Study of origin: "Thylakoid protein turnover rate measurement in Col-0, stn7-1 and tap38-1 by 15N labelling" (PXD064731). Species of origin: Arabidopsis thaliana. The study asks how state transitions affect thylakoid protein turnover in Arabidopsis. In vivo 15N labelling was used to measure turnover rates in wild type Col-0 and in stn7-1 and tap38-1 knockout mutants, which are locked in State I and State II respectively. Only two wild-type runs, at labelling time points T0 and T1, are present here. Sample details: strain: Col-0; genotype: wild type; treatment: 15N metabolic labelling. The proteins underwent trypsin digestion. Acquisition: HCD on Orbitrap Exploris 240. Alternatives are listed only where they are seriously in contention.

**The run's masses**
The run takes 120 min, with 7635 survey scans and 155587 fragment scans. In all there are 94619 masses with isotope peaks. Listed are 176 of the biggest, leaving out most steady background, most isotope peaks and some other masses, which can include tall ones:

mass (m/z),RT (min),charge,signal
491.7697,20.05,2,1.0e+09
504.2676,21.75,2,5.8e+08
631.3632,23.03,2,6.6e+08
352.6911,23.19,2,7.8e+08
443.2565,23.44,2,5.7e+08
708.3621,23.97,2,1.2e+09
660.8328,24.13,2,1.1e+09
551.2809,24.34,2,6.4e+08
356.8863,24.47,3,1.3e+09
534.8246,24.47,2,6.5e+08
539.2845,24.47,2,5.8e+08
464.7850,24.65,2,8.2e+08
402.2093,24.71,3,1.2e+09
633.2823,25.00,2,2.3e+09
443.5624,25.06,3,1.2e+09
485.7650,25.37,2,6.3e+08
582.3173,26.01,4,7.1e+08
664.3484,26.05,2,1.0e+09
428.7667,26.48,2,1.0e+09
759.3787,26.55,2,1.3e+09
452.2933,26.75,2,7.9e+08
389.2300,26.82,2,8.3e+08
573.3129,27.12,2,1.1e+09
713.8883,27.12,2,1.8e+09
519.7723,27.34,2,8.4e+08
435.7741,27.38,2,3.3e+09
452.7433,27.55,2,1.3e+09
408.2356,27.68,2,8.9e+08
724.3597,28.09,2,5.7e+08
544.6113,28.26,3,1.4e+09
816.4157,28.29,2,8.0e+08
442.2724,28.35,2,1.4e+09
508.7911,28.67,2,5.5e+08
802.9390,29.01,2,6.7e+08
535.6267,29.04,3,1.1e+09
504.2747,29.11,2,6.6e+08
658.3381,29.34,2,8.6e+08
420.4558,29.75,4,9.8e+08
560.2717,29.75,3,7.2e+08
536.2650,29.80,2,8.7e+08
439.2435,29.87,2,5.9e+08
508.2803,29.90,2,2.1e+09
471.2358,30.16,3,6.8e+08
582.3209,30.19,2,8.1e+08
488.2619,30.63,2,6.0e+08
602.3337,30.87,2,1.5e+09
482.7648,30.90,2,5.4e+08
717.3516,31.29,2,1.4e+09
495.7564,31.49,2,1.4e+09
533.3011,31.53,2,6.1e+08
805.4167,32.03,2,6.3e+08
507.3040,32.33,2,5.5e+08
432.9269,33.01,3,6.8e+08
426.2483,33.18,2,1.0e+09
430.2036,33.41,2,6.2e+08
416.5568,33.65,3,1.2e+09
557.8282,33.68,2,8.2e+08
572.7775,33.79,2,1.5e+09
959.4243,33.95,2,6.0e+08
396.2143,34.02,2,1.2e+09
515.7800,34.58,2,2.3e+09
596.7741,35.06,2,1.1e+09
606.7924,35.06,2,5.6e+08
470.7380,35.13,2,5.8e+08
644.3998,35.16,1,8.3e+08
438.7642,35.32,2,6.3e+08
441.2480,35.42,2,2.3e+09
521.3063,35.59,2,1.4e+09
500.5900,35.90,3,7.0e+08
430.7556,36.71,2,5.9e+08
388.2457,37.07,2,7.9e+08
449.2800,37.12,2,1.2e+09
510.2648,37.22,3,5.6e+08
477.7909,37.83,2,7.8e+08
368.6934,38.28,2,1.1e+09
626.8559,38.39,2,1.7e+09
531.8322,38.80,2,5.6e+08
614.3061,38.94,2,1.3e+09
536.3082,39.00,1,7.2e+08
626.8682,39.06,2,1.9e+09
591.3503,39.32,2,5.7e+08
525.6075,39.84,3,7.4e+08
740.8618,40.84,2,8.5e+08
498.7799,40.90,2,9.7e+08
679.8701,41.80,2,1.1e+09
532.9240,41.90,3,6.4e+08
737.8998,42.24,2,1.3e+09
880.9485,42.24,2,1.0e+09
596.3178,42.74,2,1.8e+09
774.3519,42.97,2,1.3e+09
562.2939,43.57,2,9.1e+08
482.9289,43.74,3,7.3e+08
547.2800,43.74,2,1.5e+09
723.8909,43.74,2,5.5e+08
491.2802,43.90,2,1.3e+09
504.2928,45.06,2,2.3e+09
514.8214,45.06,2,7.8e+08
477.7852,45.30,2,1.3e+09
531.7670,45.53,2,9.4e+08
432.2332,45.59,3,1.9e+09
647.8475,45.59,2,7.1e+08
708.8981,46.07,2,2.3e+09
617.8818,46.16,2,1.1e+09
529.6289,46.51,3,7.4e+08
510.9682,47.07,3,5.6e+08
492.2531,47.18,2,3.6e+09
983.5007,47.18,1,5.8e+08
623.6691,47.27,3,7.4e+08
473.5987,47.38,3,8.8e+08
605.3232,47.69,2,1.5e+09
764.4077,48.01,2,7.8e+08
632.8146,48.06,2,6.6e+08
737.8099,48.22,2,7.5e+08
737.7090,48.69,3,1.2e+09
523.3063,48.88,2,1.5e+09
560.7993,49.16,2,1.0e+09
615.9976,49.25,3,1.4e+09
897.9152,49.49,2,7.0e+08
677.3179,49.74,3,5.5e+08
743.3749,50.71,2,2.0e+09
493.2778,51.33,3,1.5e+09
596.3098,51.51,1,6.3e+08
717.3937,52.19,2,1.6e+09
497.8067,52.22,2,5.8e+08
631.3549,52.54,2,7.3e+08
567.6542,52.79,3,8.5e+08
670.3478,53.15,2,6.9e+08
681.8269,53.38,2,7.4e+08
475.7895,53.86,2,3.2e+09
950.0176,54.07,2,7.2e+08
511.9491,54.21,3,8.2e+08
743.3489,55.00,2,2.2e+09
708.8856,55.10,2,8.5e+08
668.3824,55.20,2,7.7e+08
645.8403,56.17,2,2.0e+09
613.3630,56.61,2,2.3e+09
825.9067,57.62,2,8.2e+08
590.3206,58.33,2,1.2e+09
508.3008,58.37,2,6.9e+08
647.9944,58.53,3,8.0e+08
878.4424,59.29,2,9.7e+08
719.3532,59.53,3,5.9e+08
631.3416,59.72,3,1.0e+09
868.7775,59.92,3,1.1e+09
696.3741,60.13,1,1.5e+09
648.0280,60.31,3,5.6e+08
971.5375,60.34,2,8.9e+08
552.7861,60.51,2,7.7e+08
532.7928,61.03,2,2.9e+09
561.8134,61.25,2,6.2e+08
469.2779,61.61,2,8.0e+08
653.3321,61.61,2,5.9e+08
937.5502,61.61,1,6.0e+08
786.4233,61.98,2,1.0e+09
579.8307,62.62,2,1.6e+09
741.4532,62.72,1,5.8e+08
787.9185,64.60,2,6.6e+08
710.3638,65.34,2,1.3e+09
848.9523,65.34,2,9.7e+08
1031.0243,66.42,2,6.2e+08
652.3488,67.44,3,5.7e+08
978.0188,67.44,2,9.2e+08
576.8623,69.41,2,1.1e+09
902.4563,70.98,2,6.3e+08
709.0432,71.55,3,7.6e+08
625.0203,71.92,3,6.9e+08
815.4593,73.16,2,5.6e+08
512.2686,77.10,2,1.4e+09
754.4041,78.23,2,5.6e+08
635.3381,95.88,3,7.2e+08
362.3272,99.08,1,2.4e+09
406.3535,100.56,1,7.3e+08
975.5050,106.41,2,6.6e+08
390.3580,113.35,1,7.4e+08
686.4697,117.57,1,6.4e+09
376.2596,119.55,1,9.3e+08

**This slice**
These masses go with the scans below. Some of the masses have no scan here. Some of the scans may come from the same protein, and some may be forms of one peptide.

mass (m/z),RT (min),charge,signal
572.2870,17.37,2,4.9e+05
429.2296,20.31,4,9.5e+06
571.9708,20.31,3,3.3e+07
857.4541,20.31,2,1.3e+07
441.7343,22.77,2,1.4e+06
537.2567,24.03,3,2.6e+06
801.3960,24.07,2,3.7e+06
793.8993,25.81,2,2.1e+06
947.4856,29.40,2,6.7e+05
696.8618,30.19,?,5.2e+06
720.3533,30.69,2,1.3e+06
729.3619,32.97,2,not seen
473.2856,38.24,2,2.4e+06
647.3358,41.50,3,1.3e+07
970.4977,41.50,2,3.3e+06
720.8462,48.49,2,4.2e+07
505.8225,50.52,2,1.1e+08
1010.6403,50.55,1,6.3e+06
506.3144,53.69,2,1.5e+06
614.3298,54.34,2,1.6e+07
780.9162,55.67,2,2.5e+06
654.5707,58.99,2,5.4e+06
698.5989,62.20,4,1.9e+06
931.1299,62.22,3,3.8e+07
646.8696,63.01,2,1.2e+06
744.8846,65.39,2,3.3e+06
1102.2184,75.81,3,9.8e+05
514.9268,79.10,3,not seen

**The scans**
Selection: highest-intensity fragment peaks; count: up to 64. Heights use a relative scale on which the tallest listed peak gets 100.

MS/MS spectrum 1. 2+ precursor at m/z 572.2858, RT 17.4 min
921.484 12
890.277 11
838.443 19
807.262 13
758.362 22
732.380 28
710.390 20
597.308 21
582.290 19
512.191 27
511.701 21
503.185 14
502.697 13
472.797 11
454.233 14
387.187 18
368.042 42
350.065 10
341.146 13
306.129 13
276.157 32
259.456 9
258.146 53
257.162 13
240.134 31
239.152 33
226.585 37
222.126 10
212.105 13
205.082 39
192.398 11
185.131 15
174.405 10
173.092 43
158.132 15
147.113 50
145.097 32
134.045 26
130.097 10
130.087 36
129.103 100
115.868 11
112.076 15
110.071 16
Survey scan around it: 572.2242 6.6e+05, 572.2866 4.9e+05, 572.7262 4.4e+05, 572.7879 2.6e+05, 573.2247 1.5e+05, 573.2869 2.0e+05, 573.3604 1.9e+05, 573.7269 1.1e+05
Annotation: 134.045 y1; 205.082 y2; 239.152 b2-18; 240.134 b2-17; 257.162 b2; 306.129 y3; 341.146 QPD internal; 454.233 PDQL internal; 582.290 PDQLQ internal; 597.308 b5; 710.390 b6; 838.443 b7; 921.484 b8-18
Plausible peptides:
1) KQPDQLQTAD (confidence 99%)
From: Photosystem I reaction center subunit XI, chloroplastic (PSAL, Q9SUI4)

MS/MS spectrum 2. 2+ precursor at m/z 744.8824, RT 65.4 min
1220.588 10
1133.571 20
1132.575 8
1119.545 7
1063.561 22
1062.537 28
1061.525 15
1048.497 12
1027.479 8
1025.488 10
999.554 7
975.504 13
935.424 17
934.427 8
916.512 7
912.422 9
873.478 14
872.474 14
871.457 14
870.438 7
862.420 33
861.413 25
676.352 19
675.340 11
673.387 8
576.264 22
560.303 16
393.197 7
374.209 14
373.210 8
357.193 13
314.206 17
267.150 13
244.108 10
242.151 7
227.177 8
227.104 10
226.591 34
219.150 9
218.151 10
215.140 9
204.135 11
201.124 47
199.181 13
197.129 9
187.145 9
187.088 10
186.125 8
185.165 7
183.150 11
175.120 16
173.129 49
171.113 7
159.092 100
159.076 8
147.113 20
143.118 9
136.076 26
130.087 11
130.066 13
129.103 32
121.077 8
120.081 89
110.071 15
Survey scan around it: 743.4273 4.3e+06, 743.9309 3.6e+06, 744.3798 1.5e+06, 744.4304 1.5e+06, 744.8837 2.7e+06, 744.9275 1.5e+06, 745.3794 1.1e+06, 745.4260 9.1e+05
Annotation: 129.103 y1-18; 130.087 y1-17; 143.118 a2; 147.113 y1; 159.092 imm W; 171.113 b2; 186.125 y2-18; 204.135 y2; 357.193 b3; 576.264 y6; 861.413 y8; 1061.525 y10; 1132.575 y11
Plausible peptides:
1) LGWASLWVGDEAGK (confidence 99%)
From: Outer envelope pore protein 37, chloroplastic (OEP37, O80565)

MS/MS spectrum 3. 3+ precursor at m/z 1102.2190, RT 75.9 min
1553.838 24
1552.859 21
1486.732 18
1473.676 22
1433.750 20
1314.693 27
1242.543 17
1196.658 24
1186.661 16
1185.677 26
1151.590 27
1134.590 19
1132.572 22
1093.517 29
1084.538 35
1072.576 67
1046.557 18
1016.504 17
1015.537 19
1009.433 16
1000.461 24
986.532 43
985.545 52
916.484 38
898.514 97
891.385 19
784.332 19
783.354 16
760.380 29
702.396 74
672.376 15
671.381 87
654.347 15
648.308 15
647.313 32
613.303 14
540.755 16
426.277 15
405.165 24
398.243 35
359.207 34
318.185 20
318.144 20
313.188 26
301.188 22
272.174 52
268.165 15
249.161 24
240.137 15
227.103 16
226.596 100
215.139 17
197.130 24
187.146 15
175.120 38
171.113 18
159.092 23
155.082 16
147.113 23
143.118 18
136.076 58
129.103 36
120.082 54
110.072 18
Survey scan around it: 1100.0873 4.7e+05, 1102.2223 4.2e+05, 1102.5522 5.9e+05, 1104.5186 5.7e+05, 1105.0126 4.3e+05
Annotation: 136.076 imm Y; 175.120 y1; 268.165 PIG internal; 272.174 y2; 318.144 PGY internal; 613.303 b6; 702.396 y6; 898.514 y8; 916.484 y17^2; 985.545 y9; 1072.576 y10; 1185.677 y11; 1314.693 y12
Plausible peptides:
1) AQQGEVAMEANLTEPGYSLELSSPVPIGYPR via the M+1 peak (confidence 75%)
2) AQQGEVAMEAN[Deamidated]LTEPGYSLELSSPVPIGYPR (confidence 10%)
The 1 Da shift has two readings: isotope or deamidation.
From: Outer envelope pore protein 37, chloroplastic (OEP37, O80565)

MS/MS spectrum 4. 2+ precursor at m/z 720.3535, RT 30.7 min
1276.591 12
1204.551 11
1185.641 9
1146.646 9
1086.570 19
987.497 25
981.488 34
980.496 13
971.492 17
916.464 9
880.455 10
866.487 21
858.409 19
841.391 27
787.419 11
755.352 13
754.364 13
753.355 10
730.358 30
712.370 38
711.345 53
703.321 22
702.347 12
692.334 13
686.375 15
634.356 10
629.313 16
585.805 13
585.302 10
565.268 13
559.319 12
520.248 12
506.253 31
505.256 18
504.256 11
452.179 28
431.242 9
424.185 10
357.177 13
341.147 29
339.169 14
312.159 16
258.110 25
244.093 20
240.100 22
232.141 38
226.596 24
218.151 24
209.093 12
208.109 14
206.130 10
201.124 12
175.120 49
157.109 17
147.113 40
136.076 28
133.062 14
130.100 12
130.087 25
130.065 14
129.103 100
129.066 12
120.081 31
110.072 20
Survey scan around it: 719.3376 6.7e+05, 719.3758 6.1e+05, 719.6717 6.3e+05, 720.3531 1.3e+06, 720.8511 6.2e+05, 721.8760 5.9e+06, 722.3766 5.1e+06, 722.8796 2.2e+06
Annotation: 129.103 y1-18; 130.087 y1-17; 147.113 y1; 201.124 y2-17; 208.109 b2-18; 209.093 b2-17; 218.151 y2; 341.147 b3; 357.177 DQL internal; 452.179 b4-17; 565.268 b5-17; 629.313 y6; 692.334 b6-18; 711.345 prec-18^2; 730.358 y7; 841.391 y8-17; 858.409 y8; 971.492 y9; 1204.551 b11-18
Plausible peptides:
1) QPDQLQTAD[Dehydrated]GWAK (confidence 80%)
From: Photosystem I reaction center subunit XI, chloroplastic (PSAL, Q9SUI4), if the peptide is right

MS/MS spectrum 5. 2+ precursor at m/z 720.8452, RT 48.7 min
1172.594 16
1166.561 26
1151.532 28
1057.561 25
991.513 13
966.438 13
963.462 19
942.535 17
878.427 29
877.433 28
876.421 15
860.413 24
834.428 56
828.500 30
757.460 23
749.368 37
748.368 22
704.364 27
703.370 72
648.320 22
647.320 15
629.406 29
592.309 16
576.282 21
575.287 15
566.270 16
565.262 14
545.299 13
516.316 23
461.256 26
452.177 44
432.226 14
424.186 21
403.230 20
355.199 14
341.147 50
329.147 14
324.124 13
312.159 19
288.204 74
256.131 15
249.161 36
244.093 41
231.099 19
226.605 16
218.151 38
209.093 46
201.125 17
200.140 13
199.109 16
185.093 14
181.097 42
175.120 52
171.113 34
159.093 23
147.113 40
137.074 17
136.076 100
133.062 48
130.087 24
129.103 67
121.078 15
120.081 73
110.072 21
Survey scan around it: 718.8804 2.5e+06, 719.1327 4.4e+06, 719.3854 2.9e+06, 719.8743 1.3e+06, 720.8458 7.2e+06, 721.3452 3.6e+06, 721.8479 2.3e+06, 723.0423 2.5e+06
Annotation: 129.103 y1-18; 130.087 y1-17; 147.113 y1; 159.093 imm W; 181.097 a2; 200.140 y2-18; 201.125 y2-17; 209.093 b2; 218.151 y2; 244.093 ADG internal; 324.124 b3; 341.147 PDQ internal; 424.186 a4; 452.177 b4; 461.256 y4; 565.262 b5; 576.282 y5; 647.320 y6; 748.368 y7; 876.421 y8
Plausible peptides:
1) [Gln->pyro-Glu]-QPDQLQTADGWAK (confidence 99%)
From: Photosystem I reaction center subunit XI, chloroplastic (PSAL, Q9SUI4)

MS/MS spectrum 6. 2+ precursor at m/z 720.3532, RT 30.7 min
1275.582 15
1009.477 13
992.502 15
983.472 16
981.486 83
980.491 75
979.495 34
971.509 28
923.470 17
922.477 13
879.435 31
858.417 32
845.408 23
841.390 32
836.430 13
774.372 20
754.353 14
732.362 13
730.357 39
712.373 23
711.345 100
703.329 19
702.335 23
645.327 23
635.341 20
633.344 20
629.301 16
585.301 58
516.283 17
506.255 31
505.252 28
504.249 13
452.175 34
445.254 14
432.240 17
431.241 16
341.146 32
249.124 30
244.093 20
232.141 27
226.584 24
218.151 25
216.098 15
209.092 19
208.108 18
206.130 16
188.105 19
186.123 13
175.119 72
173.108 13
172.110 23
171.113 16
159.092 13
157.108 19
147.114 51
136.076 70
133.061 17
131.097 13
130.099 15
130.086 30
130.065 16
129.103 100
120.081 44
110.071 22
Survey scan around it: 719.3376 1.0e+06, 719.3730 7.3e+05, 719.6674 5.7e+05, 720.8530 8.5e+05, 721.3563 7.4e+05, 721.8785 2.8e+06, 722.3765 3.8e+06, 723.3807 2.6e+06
Annotation: 129.103 y1-18; 130.086 y1-17; 147.114 y1; 159.092 imm W; 208.108 b2-18; 209.092 b2-17; 218.151 y2; 341.146 b3; 452.175 b4-17; 629.301 y6; 711.345 prec-18^2; 730.357 y7; 841.390 y8-17; 858.417 y8; 971.509 y9; 1275.582 b12-18
Plausible peptides:
1) QPDQLQTAD[Dehydrated]GWAK (confidence 80%)
From: Photosystem I reaction center subunit XI, chloroplastic (PSAL, Q9SUI4), if the peptide is right

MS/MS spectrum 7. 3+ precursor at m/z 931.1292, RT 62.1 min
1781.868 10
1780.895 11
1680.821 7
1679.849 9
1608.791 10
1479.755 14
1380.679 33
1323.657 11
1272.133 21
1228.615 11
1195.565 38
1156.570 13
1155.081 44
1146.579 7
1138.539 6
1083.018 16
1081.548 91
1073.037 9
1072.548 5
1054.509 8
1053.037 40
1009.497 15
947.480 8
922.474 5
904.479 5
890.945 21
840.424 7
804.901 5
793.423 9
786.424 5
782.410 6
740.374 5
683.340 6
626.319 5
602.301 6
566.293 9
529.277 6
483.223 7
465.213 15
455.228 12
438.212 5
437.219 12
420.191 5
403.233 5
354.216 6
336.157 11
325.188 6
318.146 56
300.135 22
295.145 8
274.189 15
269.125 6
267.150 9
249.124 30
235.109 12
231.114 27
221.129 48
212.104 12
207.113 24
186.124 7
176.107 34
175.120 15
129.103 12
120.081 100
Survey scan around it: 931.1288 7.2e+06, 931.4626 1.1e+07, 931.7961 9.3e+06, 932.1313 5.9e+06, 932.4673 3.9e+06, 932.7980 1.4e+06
Annotation: 120.081 imm F; 175.120 y1; 186.124 GK internal; 207.113 SF-28 internal; 212.104 PN internal; 221.129 a2; 231.114 b2-18; 235.109 SF internal; 249.124 b2; 267.150 FF-28 internal; 269.125 GPN internal; 274.189 y2; 295.145 FF internal; 318.146 b3-18; 325.188 PNI internal; 336.157 b3; 403.233 y3; 455.228 a4; 465.213 b4-18; 483.223 b4; 566.293 y4; 626.319 PNITAE internal; 740.374 y13^2; 793.423 y6; 804.901 y14^2; 840.424 y15^2; 890.945 y16^2; 922.474 y7; 947.480 y17^2; 1009.497 y8; 1053.037 y19^2; 1072.548 y20-18^2; 1073.037 y20-17^2; 1081.548 y20^2; 1138.539 y9; 1146.579 y21-17^2; 1155.081 y21^2; 1195.565 y10; 1228.615 y22^2; 1272.133 y23^2; 1323.657 y11; 1380.679 y12; 1479.755 y13; 1608.791 y14; 1679.849 y15; 1780.895 y16
Plausible peptides:
1) FTSFFGPNITAEVGKGESENLYEVR (confidence 99%)
From: APE1 (AXX17_At5g36010, A0A384KYJ2)

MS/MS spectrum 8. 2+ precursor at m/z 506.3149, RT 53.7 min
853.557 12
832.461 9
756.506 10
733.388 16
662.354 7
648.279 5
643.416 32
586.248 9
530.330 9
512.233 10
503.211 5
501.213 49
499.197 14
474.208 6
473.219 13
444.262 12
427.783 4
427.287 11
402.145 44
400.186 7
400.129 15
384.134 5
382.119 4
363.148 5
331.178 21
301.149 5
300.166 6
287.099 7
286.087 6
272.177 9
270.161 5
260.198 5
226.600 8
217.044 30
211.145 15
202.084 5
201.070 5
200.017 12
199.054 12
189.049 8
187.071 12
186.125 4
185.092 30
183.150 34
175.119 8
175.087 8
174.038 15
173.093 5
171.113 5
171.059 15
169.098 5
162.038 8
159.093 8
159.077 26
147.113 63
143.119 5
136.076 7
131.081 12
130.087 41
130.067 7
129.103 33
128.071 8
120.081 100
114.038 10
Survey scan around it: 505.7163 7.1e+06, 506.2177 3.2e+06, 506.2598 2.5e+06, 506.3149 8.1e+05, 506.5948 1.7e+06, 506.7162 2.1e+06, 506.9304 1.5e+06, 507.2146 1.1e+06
Annotation: 131.081 a2; 159.077 b2; 175.119 y1; 530.330 y4; 643.416 y5; 756.506 y6; 853.557 y7
Plausible peptides:
1) SAPILQ[Deamidated]LIR (confidence 80%)
From: APE1 (AXX17_At5g36010, A0A384KYJ2), if the peptide is right

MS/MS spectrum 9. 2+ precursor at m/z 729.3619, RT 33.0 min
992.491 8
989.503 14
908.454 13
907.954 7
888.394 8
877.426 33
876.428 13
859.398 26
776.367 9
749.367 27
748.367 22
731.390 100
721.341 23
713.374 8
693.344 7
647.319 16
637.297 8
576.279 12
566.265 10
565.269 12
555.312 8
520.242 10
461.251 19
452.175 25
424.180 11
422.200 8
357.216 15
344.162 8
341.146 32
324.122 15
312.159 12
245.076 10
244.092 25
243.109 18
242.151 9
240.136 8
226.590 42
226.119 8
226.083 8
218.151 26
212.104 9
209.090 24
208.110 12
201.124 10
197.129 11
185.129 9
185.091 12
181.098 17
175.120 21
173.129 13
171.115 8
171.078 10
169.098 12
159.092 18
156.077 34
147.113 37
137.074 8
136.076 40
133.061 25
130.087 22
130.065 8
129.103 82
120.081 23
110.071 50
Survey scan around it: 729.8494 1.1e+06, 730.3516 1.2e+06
Compared with scan 5, the neutral mass is about 17.03 Da heavier. Recurring here: scan 5's y1, y2, y4, y5, y6, y7 and y8. Shifted by that mass: scan 5's b2 to 226.119.
Annotation: 129.103 y1-18; 130.087 y1-17; 147.113 y1; 159.092 imm W; 201.124 y2-17; 208.110 b2-18; 209.090 b2-17; 218.151 y2; 226.119 b2; 244.092 ADG internal; 324.122 b3-17; 341.146 b3; 452.175 b4-17; 461.251 y4; 565.269 b5-17; 576.279 y5; 647.319 y6; 748.367 y7; 859.398 y8-17; 876.428 y8; 989.503 y9
Plausible peptides:
1) QPDQLQTADGWAK (confidence 99%)
From: Photosystem I reaction center subunit XI, chloroplastic (PSAL, Q9SUI4)

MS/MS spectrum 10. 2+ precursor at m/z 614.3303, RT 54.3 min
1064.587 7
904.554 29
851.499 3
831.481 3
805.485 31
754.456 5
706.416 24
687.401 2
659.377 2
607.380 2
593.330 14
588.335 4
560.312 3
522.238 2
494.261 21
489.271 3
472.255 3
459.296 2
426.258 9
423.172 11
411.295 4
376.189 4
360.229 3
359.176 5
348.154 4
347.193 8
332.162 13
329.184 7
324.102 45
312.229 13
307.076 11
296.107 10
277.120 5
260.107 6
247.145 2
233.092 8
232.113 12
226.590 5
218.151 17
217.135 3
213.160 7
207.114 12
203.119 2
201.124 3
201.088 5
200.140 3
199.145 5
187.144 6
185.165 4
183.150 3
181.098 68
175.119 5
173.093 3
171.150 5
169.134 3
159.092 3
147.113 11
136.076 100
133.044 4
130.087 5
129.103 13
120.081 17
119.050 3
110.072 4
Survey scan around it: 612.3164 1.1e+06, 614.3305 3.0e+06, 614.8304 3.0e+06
Annotation: 120.081 imm F; 129.103 y1-18; 130.087 y1-17; 133.044 imm C(cam); 136.076 imm Y; 147.113 y1; 171.150 VV-28 internal; 173.093 EA-28 internal; 185.165 VL-28 internal; 199.145 VV internal; 200.140 y2-18; 201.088 EA internal; 201.124 y2-17; 213.160 VL internal; 218.151 y2; 232.113 C[Carbamidomethyl]V-28 internal; 247.145 VF internal; 260.107 C[Carbamidomethyl]V internal; 277.120 FE internal; 296.107 a2; 312.229 VVL internal; 324.102 b2; 329.184 y3-18; 347.193 y3; 348.154 FEA internal; 359.176 C[Carbamidomethyl]VV internal; 360.229 LVF internal; 376.189 VFE internal; 411.295 VVLV internal; 423.172 b3; 459.296 VLVF internal; 489.271 LVFE internal; 494.261 y4; 522.238 b4; 593.330 y5; 706.416 y6; 805.485 y7; 904.554 y8; 1064.587 y9
Plausible peptides:
1) YC[Carbamidomethyl]VVLVFEAK (confidence 99%)
From: APE1 (AXX17_At5g36010, A0A384KYJ2)

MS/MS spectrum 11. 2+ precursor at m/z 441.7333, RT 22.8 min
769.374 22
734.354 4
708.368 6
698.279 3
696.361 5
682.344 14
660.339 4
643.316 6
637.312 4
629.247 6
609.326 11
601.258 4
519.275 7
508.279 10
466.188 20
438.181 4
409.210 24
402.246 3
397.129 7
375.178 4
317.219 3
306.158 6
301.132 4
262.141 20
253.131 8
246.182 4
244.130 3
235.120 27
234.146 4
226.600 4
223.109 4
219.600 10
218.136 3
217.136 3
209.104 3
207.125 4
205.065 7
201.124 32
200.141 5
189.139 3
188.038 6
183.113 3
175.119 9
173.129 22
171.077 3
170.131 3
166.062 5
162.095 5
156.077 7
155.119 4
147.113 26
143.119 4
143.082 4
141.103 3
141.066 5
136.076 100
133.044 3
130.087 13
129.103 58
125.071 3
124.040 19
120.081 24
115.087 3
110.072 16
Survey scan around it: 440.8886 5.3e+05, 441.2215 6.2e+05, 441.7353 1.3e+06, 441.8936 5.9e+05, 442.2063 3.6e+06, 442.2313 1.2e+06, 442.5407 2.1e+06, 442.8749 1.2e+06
Annotation: 129.103 y1-18; 130.087 y1-17; 136.076 imm Y; 147.113 y1; 173.129 a2; 183.113 b2-18; 201.124 b2; 246.182 y2; 317.219 y3; 519.275 y5; 682.344 y6; 769.374 y7
Plausible peptides:
1) LSYSDAVK (confidence 99%)
From: APE1 (AXX17_At5g36010, A0A384KYJ2)

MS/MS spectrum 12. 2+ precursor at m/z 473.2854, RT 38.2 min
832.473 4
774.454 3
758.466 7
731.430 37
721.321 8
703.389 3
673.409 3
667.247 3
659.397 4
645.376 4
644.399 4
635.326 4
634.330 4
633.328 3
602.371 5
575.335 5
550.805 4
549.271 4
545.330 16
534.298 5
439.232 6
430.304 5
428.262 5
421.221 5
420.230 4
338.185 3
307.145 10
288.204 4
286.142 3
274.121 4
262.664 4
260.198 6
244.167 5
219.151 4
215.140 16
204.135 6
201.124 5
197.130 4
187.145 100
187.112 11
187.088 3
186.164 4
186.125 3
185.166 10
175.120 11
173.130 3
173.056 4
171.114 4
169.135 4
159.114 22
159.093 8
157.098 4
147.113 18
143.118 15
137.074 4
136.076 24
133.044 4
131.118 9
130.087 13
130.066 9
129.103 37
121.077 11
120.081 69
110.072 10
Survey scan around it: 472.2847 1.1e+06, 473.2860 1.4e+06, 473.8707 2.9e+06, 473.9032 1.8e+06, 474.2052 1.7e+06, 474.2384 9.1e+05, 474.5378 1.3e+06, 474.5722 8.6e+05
Annotation: 129.103 y1-18; 130.087 y1-17; 147.113 y1; 187.145 a2; 197.130 b2-18; 215.140 b2; 260.198 y2; 286.142 N[Deamidated]GI internal; 430.304 y4; 545.330 y5; 644.399 y6; 731.430 y7
Plausible peptides:
1) TLSVN[Deamidated]GILK (confidence 99%)
From: Outer envelope pore protein 37, chloroplastic (OEP37, O80565)

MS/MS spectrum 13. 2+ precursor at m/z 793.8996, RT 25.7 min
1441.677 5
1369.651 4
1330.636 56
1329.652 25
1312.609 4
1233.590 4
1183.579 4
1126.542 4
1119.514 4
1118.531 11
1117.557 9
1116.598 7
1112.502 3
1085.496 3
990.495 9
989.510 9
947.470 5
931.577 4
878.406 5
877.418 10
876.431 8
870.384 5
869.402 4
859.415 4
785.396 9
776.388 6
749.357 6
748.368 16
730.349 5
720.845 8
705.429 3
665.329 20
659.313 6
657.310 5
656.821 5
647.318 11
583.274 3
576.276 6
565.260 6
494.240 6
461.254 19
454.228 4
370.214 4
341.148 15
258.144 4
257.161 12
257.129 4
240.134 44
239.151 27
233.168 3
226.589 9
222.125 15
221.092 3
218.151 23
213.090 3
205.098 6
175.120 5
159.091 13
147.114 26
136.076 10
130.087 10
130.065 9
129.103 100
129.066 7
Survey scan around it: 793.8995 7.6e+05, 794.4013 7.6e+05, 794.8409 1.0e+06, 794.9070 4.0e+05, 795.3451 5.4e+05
Annotation: 129.103 y1-18; 130.087 y1-17; 147.114 y1; 159.091 imm W; 213.090 PD internal; 218.151 y2; 239.151 b2-18; 240.134 b2-17; 257.161 b2; 341.148 QPD internal; 461.254 y4; 576.276 y5; 583.274 b11-18^2; 647.318 y6; 656.821 y12-18^2; 657.310 y12-17^2; 720.845 b13^2; 730.349 y7-18; 748.368 y7; 785.396 prec-17^2; 877.418 y8; 990.495 y9; 1126.542 b10; 1183.579 b11; 1233.590 y11; 1312.609 y12-18; 1330.636 y12; 1369.651 b12; 1441.677 y13-17
Plausible peptides:
1) KQPDQLQ[Deamidated]TADGWAK (confidence 45%)
2) KQPDQ[Deamidated]LQTADGWAK (confidence 45%)
The peaks do not settle the modification site.
From: Photosystem I reaction center subunit XI, chloroplastic (PSAL, Q9SUI4)

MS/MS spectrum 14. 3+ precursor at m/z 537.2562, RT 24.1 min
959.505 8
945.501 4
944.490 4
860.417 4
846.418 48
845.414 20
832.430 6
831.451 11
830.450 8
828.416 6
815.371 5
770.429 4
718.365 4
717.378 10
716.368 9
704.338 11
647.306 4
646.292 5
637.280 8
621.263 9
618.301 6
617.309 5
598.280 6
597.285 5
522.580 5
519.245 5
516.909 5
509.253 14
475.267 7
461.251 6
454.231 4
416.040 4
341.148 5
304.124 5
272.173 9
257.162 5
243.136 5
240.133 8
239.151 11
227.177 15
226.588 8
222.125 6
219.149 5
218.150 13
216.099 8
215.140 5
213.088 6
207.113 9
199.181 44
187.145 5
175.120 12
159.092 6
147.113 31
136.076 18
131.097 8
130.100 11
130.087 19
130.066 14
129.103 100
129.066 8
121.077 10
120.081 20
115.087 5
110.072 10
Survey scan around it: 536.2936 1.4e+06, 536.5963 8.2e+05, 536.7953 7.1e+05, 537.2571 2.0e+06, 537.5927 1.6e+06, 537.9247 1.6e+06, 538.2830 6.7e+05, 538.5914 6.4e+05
Annotation: 120.081 b2-18^2; 129.103 y1-18; 130.087 y1-17; 147.113 y1; 159.092 imm W; 218.150 y2; 239.151 b2-18; 240.133 b2-17; 257.162 b2; 461.251 y4; 621.263 b5
Plausible peptides:
1) KQPDQLQTADGWAK, carrying an aluminium ion in place of three protons (+23.958 Da) at an undetermined site (confidence 40%)
From: Photosystem I reaction center subunit XI, chloroplastic (PSAL, Q9SUI4), if the peptide is right

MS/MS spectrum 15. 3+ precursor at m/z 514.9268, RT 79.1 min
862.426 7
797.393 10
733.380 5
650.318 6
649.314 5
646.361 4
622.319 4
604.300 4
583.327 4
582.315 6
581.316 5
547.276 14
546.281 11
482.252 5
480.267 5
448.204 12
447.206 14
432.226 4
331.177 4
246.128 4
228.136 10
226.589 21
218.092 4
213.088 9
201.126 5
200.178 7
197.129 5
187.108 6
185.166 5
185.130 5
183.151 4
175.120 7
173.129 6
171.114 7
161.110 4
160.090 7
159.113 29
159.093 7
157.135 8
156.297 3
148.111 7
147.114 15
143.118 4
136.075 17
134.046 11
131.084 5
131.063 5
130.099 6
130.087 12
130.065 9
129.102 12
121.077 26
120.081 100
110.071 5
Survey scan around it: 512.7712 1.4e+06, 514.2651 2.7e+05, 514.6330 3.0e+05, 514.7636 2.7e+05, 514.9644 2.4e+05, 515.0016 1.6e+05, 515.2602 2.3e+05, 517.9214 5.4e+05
Annotation: no assignments
Plausible peptides: unassigned

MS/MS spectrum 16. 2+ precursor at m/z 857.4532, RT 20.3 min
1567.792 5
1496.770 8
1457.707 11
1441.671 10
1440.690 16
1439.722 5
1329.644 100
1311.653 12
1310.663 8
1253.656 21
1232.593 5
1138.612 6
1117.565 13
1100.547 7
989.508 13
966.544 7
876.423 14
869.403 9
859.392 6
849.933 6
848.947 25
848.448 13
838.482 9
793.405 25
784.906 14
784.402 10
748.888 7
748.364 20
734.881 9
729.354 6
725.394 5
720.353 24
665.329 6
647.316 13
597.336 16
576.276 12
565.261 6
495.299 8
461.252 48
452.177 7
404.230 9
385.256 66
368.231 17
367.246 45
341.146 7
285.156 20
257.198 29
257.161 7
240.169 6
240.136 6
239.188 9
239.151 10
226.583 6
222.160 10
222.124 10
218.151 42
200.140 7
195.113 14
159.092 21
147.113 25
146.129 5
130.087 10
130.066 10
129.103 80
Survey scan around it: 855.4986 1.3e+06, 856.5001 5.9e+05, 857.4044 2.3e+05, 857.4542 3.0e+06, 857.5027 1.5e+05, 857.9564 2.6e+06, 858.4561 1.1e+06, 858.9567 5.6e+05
Compared with scan 9, the neutral mass is about 256.18 Da heavier. The peaks in common include that scan's y1, y2, y4, y5, y6, y7, y8 and y9. Moved by the same mass: that scan's b3 to 597.336 (b5 here).
Annotation: 129.103 y1-18; 130.087 y1-17; 147.113 y1; 159.092 imm W; 200.140 y2-18; 218.151 y2; 239.188 b2-18; 240.169 b2-17; 257.161 KQ internal; 257.198 b2; 341.146 QPD internal; 367.246 b3-18; 368.231 b3-17; 385.256 b3; 404.230 y3; 461.252 y4; 576.276 y5; 597.336 b5; 647.316 y6; 665.329 y12^2; 720.353 y13-18^2; 725.394 b6; 729.354 y13^2; 748.364 y7; 748.888 b13^2; 784.402 b14^2; 784.906 b14^2 M+1; 793.405 y14^2; 838.482 b7; 848.448 prec-18^2; 848.947 prec-17^2; 859.392 y8-17; 876.423 y8; 966.544 b8; 989.508 y9; 1100.547 y10-17; 1117.565 y10; 1232.593 y11; 1253.656 b11; 1310.663 b12; 1329.644 y12; 1440.690 y13-17; 1457.707 y13; 1567.792 b14
Plausible peptides:
1) KKQPDQLQTADGWAK (confidence 99%)
From: Photosystem I reaction center subunit XI, chloroplastic (PSAL, Q9SUI4)

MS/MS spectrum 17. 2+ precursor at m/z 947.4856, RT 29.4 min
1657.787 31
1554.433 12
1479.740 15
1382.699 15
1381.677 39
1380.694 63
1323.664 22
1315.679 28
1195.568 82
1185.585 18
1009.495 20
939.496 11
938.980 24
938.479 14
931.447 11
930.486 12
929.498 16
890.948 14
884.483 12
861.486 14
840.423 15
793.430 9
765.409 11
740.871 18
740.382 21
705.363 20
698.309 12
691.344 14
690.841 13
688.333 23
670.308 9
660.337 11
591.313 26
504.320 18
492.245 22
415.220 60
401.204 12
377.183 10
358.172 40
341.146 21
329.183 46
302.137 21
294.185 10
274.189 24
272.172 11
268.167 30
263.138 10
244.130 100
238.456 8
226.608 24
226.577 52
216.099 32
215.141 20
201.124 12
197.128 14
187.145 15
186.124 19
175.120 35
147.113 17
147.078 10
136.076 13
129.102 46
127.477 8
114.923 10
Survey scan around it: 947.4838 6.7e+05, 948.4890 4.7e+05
Against scan 7, the neutral mass is about 897.41 Da lighter. Recurring here: that scan's y8, y10, y11, y12, y13, y13^2, y15^2 and y16^2.
Annotation: 136.076 imm Y; 175.120 y1; 187.145 a2; 197.128 b2-18; 215.141 b2; 268.167 b3-18; 274.189 y2; 302.137 TAE internal; 401.204 TAEV internal; 415.220 b4; 690.841 y12^2; 691.344 y12^2 M+1; 740.382 y13^2; 793.430 y6; 840.423 y15^2; 890.948 y16^2; 938.479 prec-18^2; 938.980 prec-17^2; 1009.495 y8; 1195.568 y10; 1323.664 y11; 1380.694 y12; 1479.740 y13
Plausible peptides:
1) ITAEVGKGESENLYEVR (confidence 99%)
From: APE1 (AXX17_At5g36010, A0A384KYJ2)

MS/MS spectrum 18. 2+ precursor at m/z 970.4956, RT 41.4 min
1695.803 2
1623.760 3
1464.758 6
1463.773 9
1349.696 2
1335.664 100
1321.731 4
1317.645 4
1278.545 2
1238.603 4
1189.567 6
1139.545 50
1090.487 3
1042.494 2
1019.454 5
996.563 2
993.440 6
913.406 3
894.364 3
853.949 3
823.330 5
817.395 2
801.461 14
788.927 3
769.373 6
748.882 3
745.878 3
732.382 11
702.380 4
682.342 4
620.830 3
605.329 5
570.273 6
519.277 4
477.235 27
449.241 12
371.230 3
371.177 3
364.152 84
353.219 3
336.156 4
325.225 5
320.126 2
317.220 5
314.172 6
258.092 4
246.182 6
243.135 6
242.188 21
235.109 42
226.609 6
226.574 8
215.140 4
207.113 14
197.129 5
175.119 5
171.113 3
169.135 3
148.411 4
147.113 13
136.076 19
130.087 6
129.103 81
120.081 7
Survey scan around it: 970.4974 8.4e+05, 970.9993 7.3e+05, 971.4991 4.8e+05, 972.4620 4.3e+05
Relative to scan 11, this peptide measures about 1057.52 Da heavier. Recurring here: that scan's y1, y2, y3, y5, y6 and y7.
Annotation: 129.103 y1-18; 130.087 y1-17; 136.076 imm Y; 147.113 y1; 169.135 PV-28 internal; 171.113 AV internal; 197.129 PV internal; 207.113 a2; 215.140 EL-28 internal; 235.109 b2; 242.188 LK internal; 243.135 EL internal; 246.182 y2; 258.092 PC[Carbamidomethyl] internal; 314.172 AEL internal; 317.220 y3; 325.225 KPV internal; 336.156 a3; 353.219 ELK-18 internal; 364.152 b3; 371.177 PC[Carbamidomethyl]L internal; 371.230 ELK internal; 449.241 a4; 477.235 b4; 519.277 y5; 570.273 y10^2; 605.329 b5; 620.830 b11-18^2; 682.342 y6; 702.380 b6; 732.382 y13^2; 745.878 b13-18^2; 769.373 y7; 788.927 y14^2; 801.461 b7; 1042.494 y9; 1139.545 y10; 1238.603 y11; 1317.645 y12-18; 1335.664 y12; 1463.773 y13; 1623.760 b14
Plausible peptides:
1) YAELKPVPC[Carbamidomethyl]LSYSDAVK (confidence 99%)
From: APE1 (AXX17_At5g36010, A0A384KYJ2)

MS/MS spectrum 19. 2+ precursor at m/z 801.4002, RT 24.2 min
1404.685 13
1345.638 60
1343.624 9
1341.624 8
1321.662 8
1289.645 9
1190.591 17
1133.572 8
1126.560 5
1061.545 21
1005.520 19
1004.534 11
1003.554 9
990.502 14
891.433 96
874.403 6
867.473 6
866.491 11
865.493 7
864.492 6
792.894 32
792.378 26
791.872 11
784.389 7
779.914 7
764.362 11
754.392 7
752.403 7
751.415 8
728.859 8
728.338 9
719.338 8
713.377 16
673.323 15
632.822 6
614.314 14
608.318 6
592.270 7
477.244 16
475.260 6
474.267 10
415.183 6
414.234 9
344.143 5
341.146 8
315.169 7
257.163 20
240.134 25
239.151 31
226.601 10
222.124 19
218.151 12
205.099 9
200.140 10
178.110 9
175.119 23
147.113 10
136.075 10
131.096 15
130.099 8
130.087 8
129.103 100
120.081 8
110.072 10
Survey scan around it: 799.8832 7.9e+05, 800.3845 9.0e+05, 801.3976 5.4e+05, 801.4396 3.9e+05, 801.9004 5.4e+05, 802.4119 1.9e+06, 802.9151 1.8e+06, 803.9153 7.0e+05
Relative to scan 16, this peptide measures about 112.11 Da lighter. Shared peaks include scan 16's y1 and y2. Shifted by that mass, divided by the ion's charge: that scan's b14^2 to 728.338 (b13^2 here).
Annotation: 129.103 y1-18; 130.087 y1-17; 147.113 y1; 200.140 y2-18; 218.151 y2; 239.151 b2-18; 240.134 b2-17; 257.163 b2; 341.146 QPD internal; 414.234 LQTA internal; 477.244 y4; 592.270 y5; 673.323 y12^2; 719.338 b13-18^2; 728.338 b13^2; 764.362 y7; 792.894 prec-17^2; 874.403 y8-18; 1133.572 y10; 1345.638 y12
Plausible peptides:
1) KQPDQLQTADGW[Oxidation]AK (confidence 75%)
From: Photosystem I reaction center subunit XI, chloroplastic (PSAL, Q9SUI4), if the peptide is right

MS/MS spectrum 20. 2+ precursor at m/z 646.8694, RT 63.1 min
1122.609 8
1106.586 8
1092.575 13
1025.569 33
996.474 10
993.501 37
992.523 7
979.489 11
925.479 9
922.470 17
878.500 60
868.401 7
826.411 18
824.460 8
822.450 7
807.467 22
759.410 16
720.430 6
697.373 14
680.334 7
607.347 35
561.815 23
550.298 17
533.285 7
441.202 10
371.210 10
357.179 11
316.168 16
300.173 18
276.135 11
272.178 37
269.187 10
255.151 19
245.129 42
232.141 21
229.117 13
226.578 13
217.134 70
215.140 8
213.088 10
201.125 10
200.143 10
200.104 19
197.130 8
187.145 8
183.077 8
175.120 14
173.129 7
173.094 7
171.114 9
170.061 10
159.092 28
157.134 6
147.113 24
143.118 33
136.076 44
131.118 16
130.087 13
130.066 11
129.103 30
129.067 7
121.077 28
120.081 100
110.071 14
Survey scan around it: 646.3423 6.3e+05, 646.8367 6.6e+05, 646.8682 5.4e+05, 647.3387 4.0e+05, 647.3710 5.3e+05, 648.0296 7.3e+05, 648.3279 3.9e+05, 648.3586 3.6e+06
Annotation: 120.081 imm F; 129.103 y1-18; 130.087 y1-17; 136.076 imm Y; 143.118 a2; 147.113 y1; 171.114 b2; 316.168 PFA internal; 561.815 y10^2; 607.347 y5; 720.430 y6; 807.467 y7; 878.500 y8; 1025.569 y9
Plausible peptides:
1) GIPFASLPSYLK (confidence 99%)
From: Protein CLT2, chloroplastic (CLT2, A1L4X0)

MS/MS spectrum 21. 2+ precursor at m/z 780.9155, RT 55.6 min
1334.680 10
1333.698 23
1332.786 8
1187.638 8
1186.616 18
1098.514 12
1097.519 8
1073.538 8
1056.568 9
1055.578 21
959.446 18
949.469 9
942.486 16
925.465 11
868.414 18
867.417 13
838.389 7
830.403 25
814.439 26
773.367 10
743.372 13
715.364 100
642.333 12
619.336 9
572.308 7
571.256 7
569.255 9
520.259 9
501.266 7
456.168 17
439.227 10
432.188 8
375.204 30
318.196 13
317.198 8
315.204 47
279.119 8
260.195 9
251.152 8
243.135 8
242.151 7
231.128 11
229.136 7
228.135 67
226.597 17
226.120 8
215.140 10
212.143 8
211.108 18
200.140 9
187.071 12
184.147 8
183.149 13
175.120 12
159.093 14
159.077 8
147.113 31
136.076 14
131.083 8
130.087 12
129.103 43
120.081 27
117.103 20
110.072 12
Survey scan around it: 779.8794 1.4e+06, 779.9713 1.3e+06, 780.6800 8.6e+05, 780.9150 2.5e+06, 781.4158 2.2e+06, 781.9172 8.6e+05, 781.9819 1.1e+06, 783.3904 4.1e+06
Annotation: 120.081 imm F; 129.103 y1-18; 130.087 y1-17; 147.113 y1; 200.140 a2; 211.108 b2-17; 226.120 PQ internal; 228.135 b2; 229.136 b2 M+1; 242.151 LQ internal; 260.195 y2; 279.119 FM internal; 375.204 b3; 520.259 QFML internal; 569.255 PQDDI internal; 619.336 b5; 715.364 y6; 814.439 y7; 925.465 y8-17; 942.486 y8; 1055.578 y9; 1186.616 b10; 1333.698 y11
Plausible peptides:
1) VQFMLQVPQDDIK (confidence 99%)
From: Outer envelope pore protein 37, chloroplastic (OEP37, O80565)

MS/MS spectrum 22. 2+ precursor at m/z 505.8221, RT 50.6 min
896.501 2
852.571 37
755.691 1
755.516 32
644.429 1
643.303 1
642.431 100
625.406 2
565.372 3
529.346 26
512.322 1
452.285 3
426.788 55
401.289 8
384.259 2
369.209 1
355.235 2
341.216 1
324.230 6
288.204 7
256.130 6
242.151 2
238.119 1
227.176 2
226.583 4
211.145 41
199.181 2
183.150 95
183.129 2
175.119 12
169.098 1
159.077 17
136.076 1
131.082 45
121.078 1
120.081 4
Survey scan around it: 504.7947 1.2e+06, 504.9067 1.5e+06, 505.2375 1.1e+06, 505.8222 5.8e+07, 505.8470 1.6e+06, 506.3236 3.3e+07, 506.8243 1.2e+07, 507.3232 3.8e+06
Annotation: 131.082 a2; 159.077 b2; 169.098 AP internal; 175.119 y1; 183.150 PI-28 internal; 199.181 IL-28 internal; 211.145 PI internal; 227.176 IL internal; 238.119 b3-18; 242.151 LQ internal; 256.130 b3; 288.204 y2; 324.230 PIL internal; 355.235 ILQ internal; 384.259 y3-17; 401.289 y3; 426.788 y7^2; 452.285 PILQ internal; 512.322 y4-17; 529.346 y4; 565.372 PILQL internal; 625.406 y5-17; 642.431 y5; 755.516 y6; 852.571 y7
Plausible peptides:
1) SAPILQLIR (confidence 99%)
From: APE1 (AXX17_At5g36010, A0A384KYJ2)

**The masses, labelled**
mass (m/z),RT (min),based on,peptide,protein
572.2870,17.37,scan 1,KQPDQLQTAD,PSAL
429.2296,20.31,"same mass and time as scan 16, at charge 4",KKQPDQLQTADGWAK,PSAL
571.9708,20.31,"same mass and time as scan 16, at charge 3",KKQPDQLQTADGWAK,PSAL
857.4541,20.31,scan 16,KKQPDQLQTADGWAK,PSAL
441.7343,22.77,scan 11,LSYSDAVK,APE1 (A0A384KYJ2)
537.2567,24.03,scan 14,KQPDQLQTADGWAK + an aluminium ion in place of three protons (+23.958 Da) (site open) (only a guess),"PSAL, if the peptide is right"
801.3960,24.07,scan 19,KQPDQLQTADGW[Oxidation]AK (uncertain),"PSAL, if the peptide is right"
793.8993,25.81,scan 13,KQPDQLQ[Deamidated]TADGWAK (site uncertain),PSAL
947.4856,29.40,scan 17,ITAEVGKGESENLYEVR,APE1 (A0A384KYJ2)
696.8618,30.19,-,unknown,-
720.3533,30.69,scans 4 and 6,QPDQLQTAD[Dehydrated]GWAK (uncertain),"PSAL, if the peptide is right"
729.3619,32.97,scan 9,QPDQLQTADGWAK,PSAL
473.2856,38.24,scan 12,TLSVN[Deamidated]GILK,OEP37
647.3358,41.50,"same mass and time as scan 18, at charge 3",YAELKPVPC[Carbamidomethyl]LSYSDAVK,APE1 (A0A384KYJ2)
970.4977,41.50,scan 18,YAELKPVPC[Carbamidomethyl]LSYSDAVK,APE1 (A0A384KYJ2)
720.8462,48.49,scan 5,[Gln->pyro-Glu]-QPDQLQTADGWAK,PSAL
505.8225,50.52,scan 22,SAPILQLIR,APE1 (A0A384KYJ2)
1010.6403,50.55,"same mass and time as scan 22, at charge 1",SAPILQLIR,APE1 (A0A384KYJ2)
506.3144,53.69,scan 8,SAPILQ[Deamidated]LIR (uncertain),"APE1 (A0A384KYJ2), if the peptide is right"
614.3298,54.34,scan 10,YC[Carbamidomethyl]VVLVFEAK,APE1 (A0A384KYJ2)
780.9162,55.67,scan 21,VQFMLQVPQDDIK,OEP37
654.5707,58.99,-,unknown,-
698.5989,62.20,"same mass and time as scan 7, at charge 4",FTSFFGPNITAEVGKGESENLYEVR,APE1 (A0A384KYJ2)
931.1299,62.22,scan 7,FTSFFGPNITAEVGKGESENLYEVR,APE1 (A0A384KYJ2)
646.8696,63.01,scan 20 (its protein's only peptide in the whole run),GIPFASLPSYLK,CLT2 (rests on one peptide)
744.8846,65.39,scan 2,LGWASLWVGDEAGK,OEP37
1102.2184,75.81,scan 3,AQQGEVAMEANLTEPGYSLELSSPVPIGYPR via the M+1 peak (uncertain),OEP37
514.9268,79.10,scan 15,unknown,-

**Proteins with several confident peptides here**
- Scans 1, 5, 9, 13 and 16: 4 peptides of Photosystem I reaction center subunit XI, chloroplastic (PSAL, Q9SUI4). These scans cover residues 175-189 of its 219 residues. Scans 4, 6, 14 and 19 may belong here too.
- Scans 2, 3, 12 and 21: 4 peptides of Outer envelope pore protein 37, chloroplastic (OEP37, O80565). These scans cover residues 140-170, 196-204, 294-307 and 317-329 of its 343 residues.
- Scans 7, 10, 11, 17, 18 and 22: 6 peptides of APE1 (AXX17_At5g36010, A0A384KYJ2). These scans cover residues 144-160, 208-216, 225-234 and 248-272 of its 286 residues. Scan 8 may belong here too.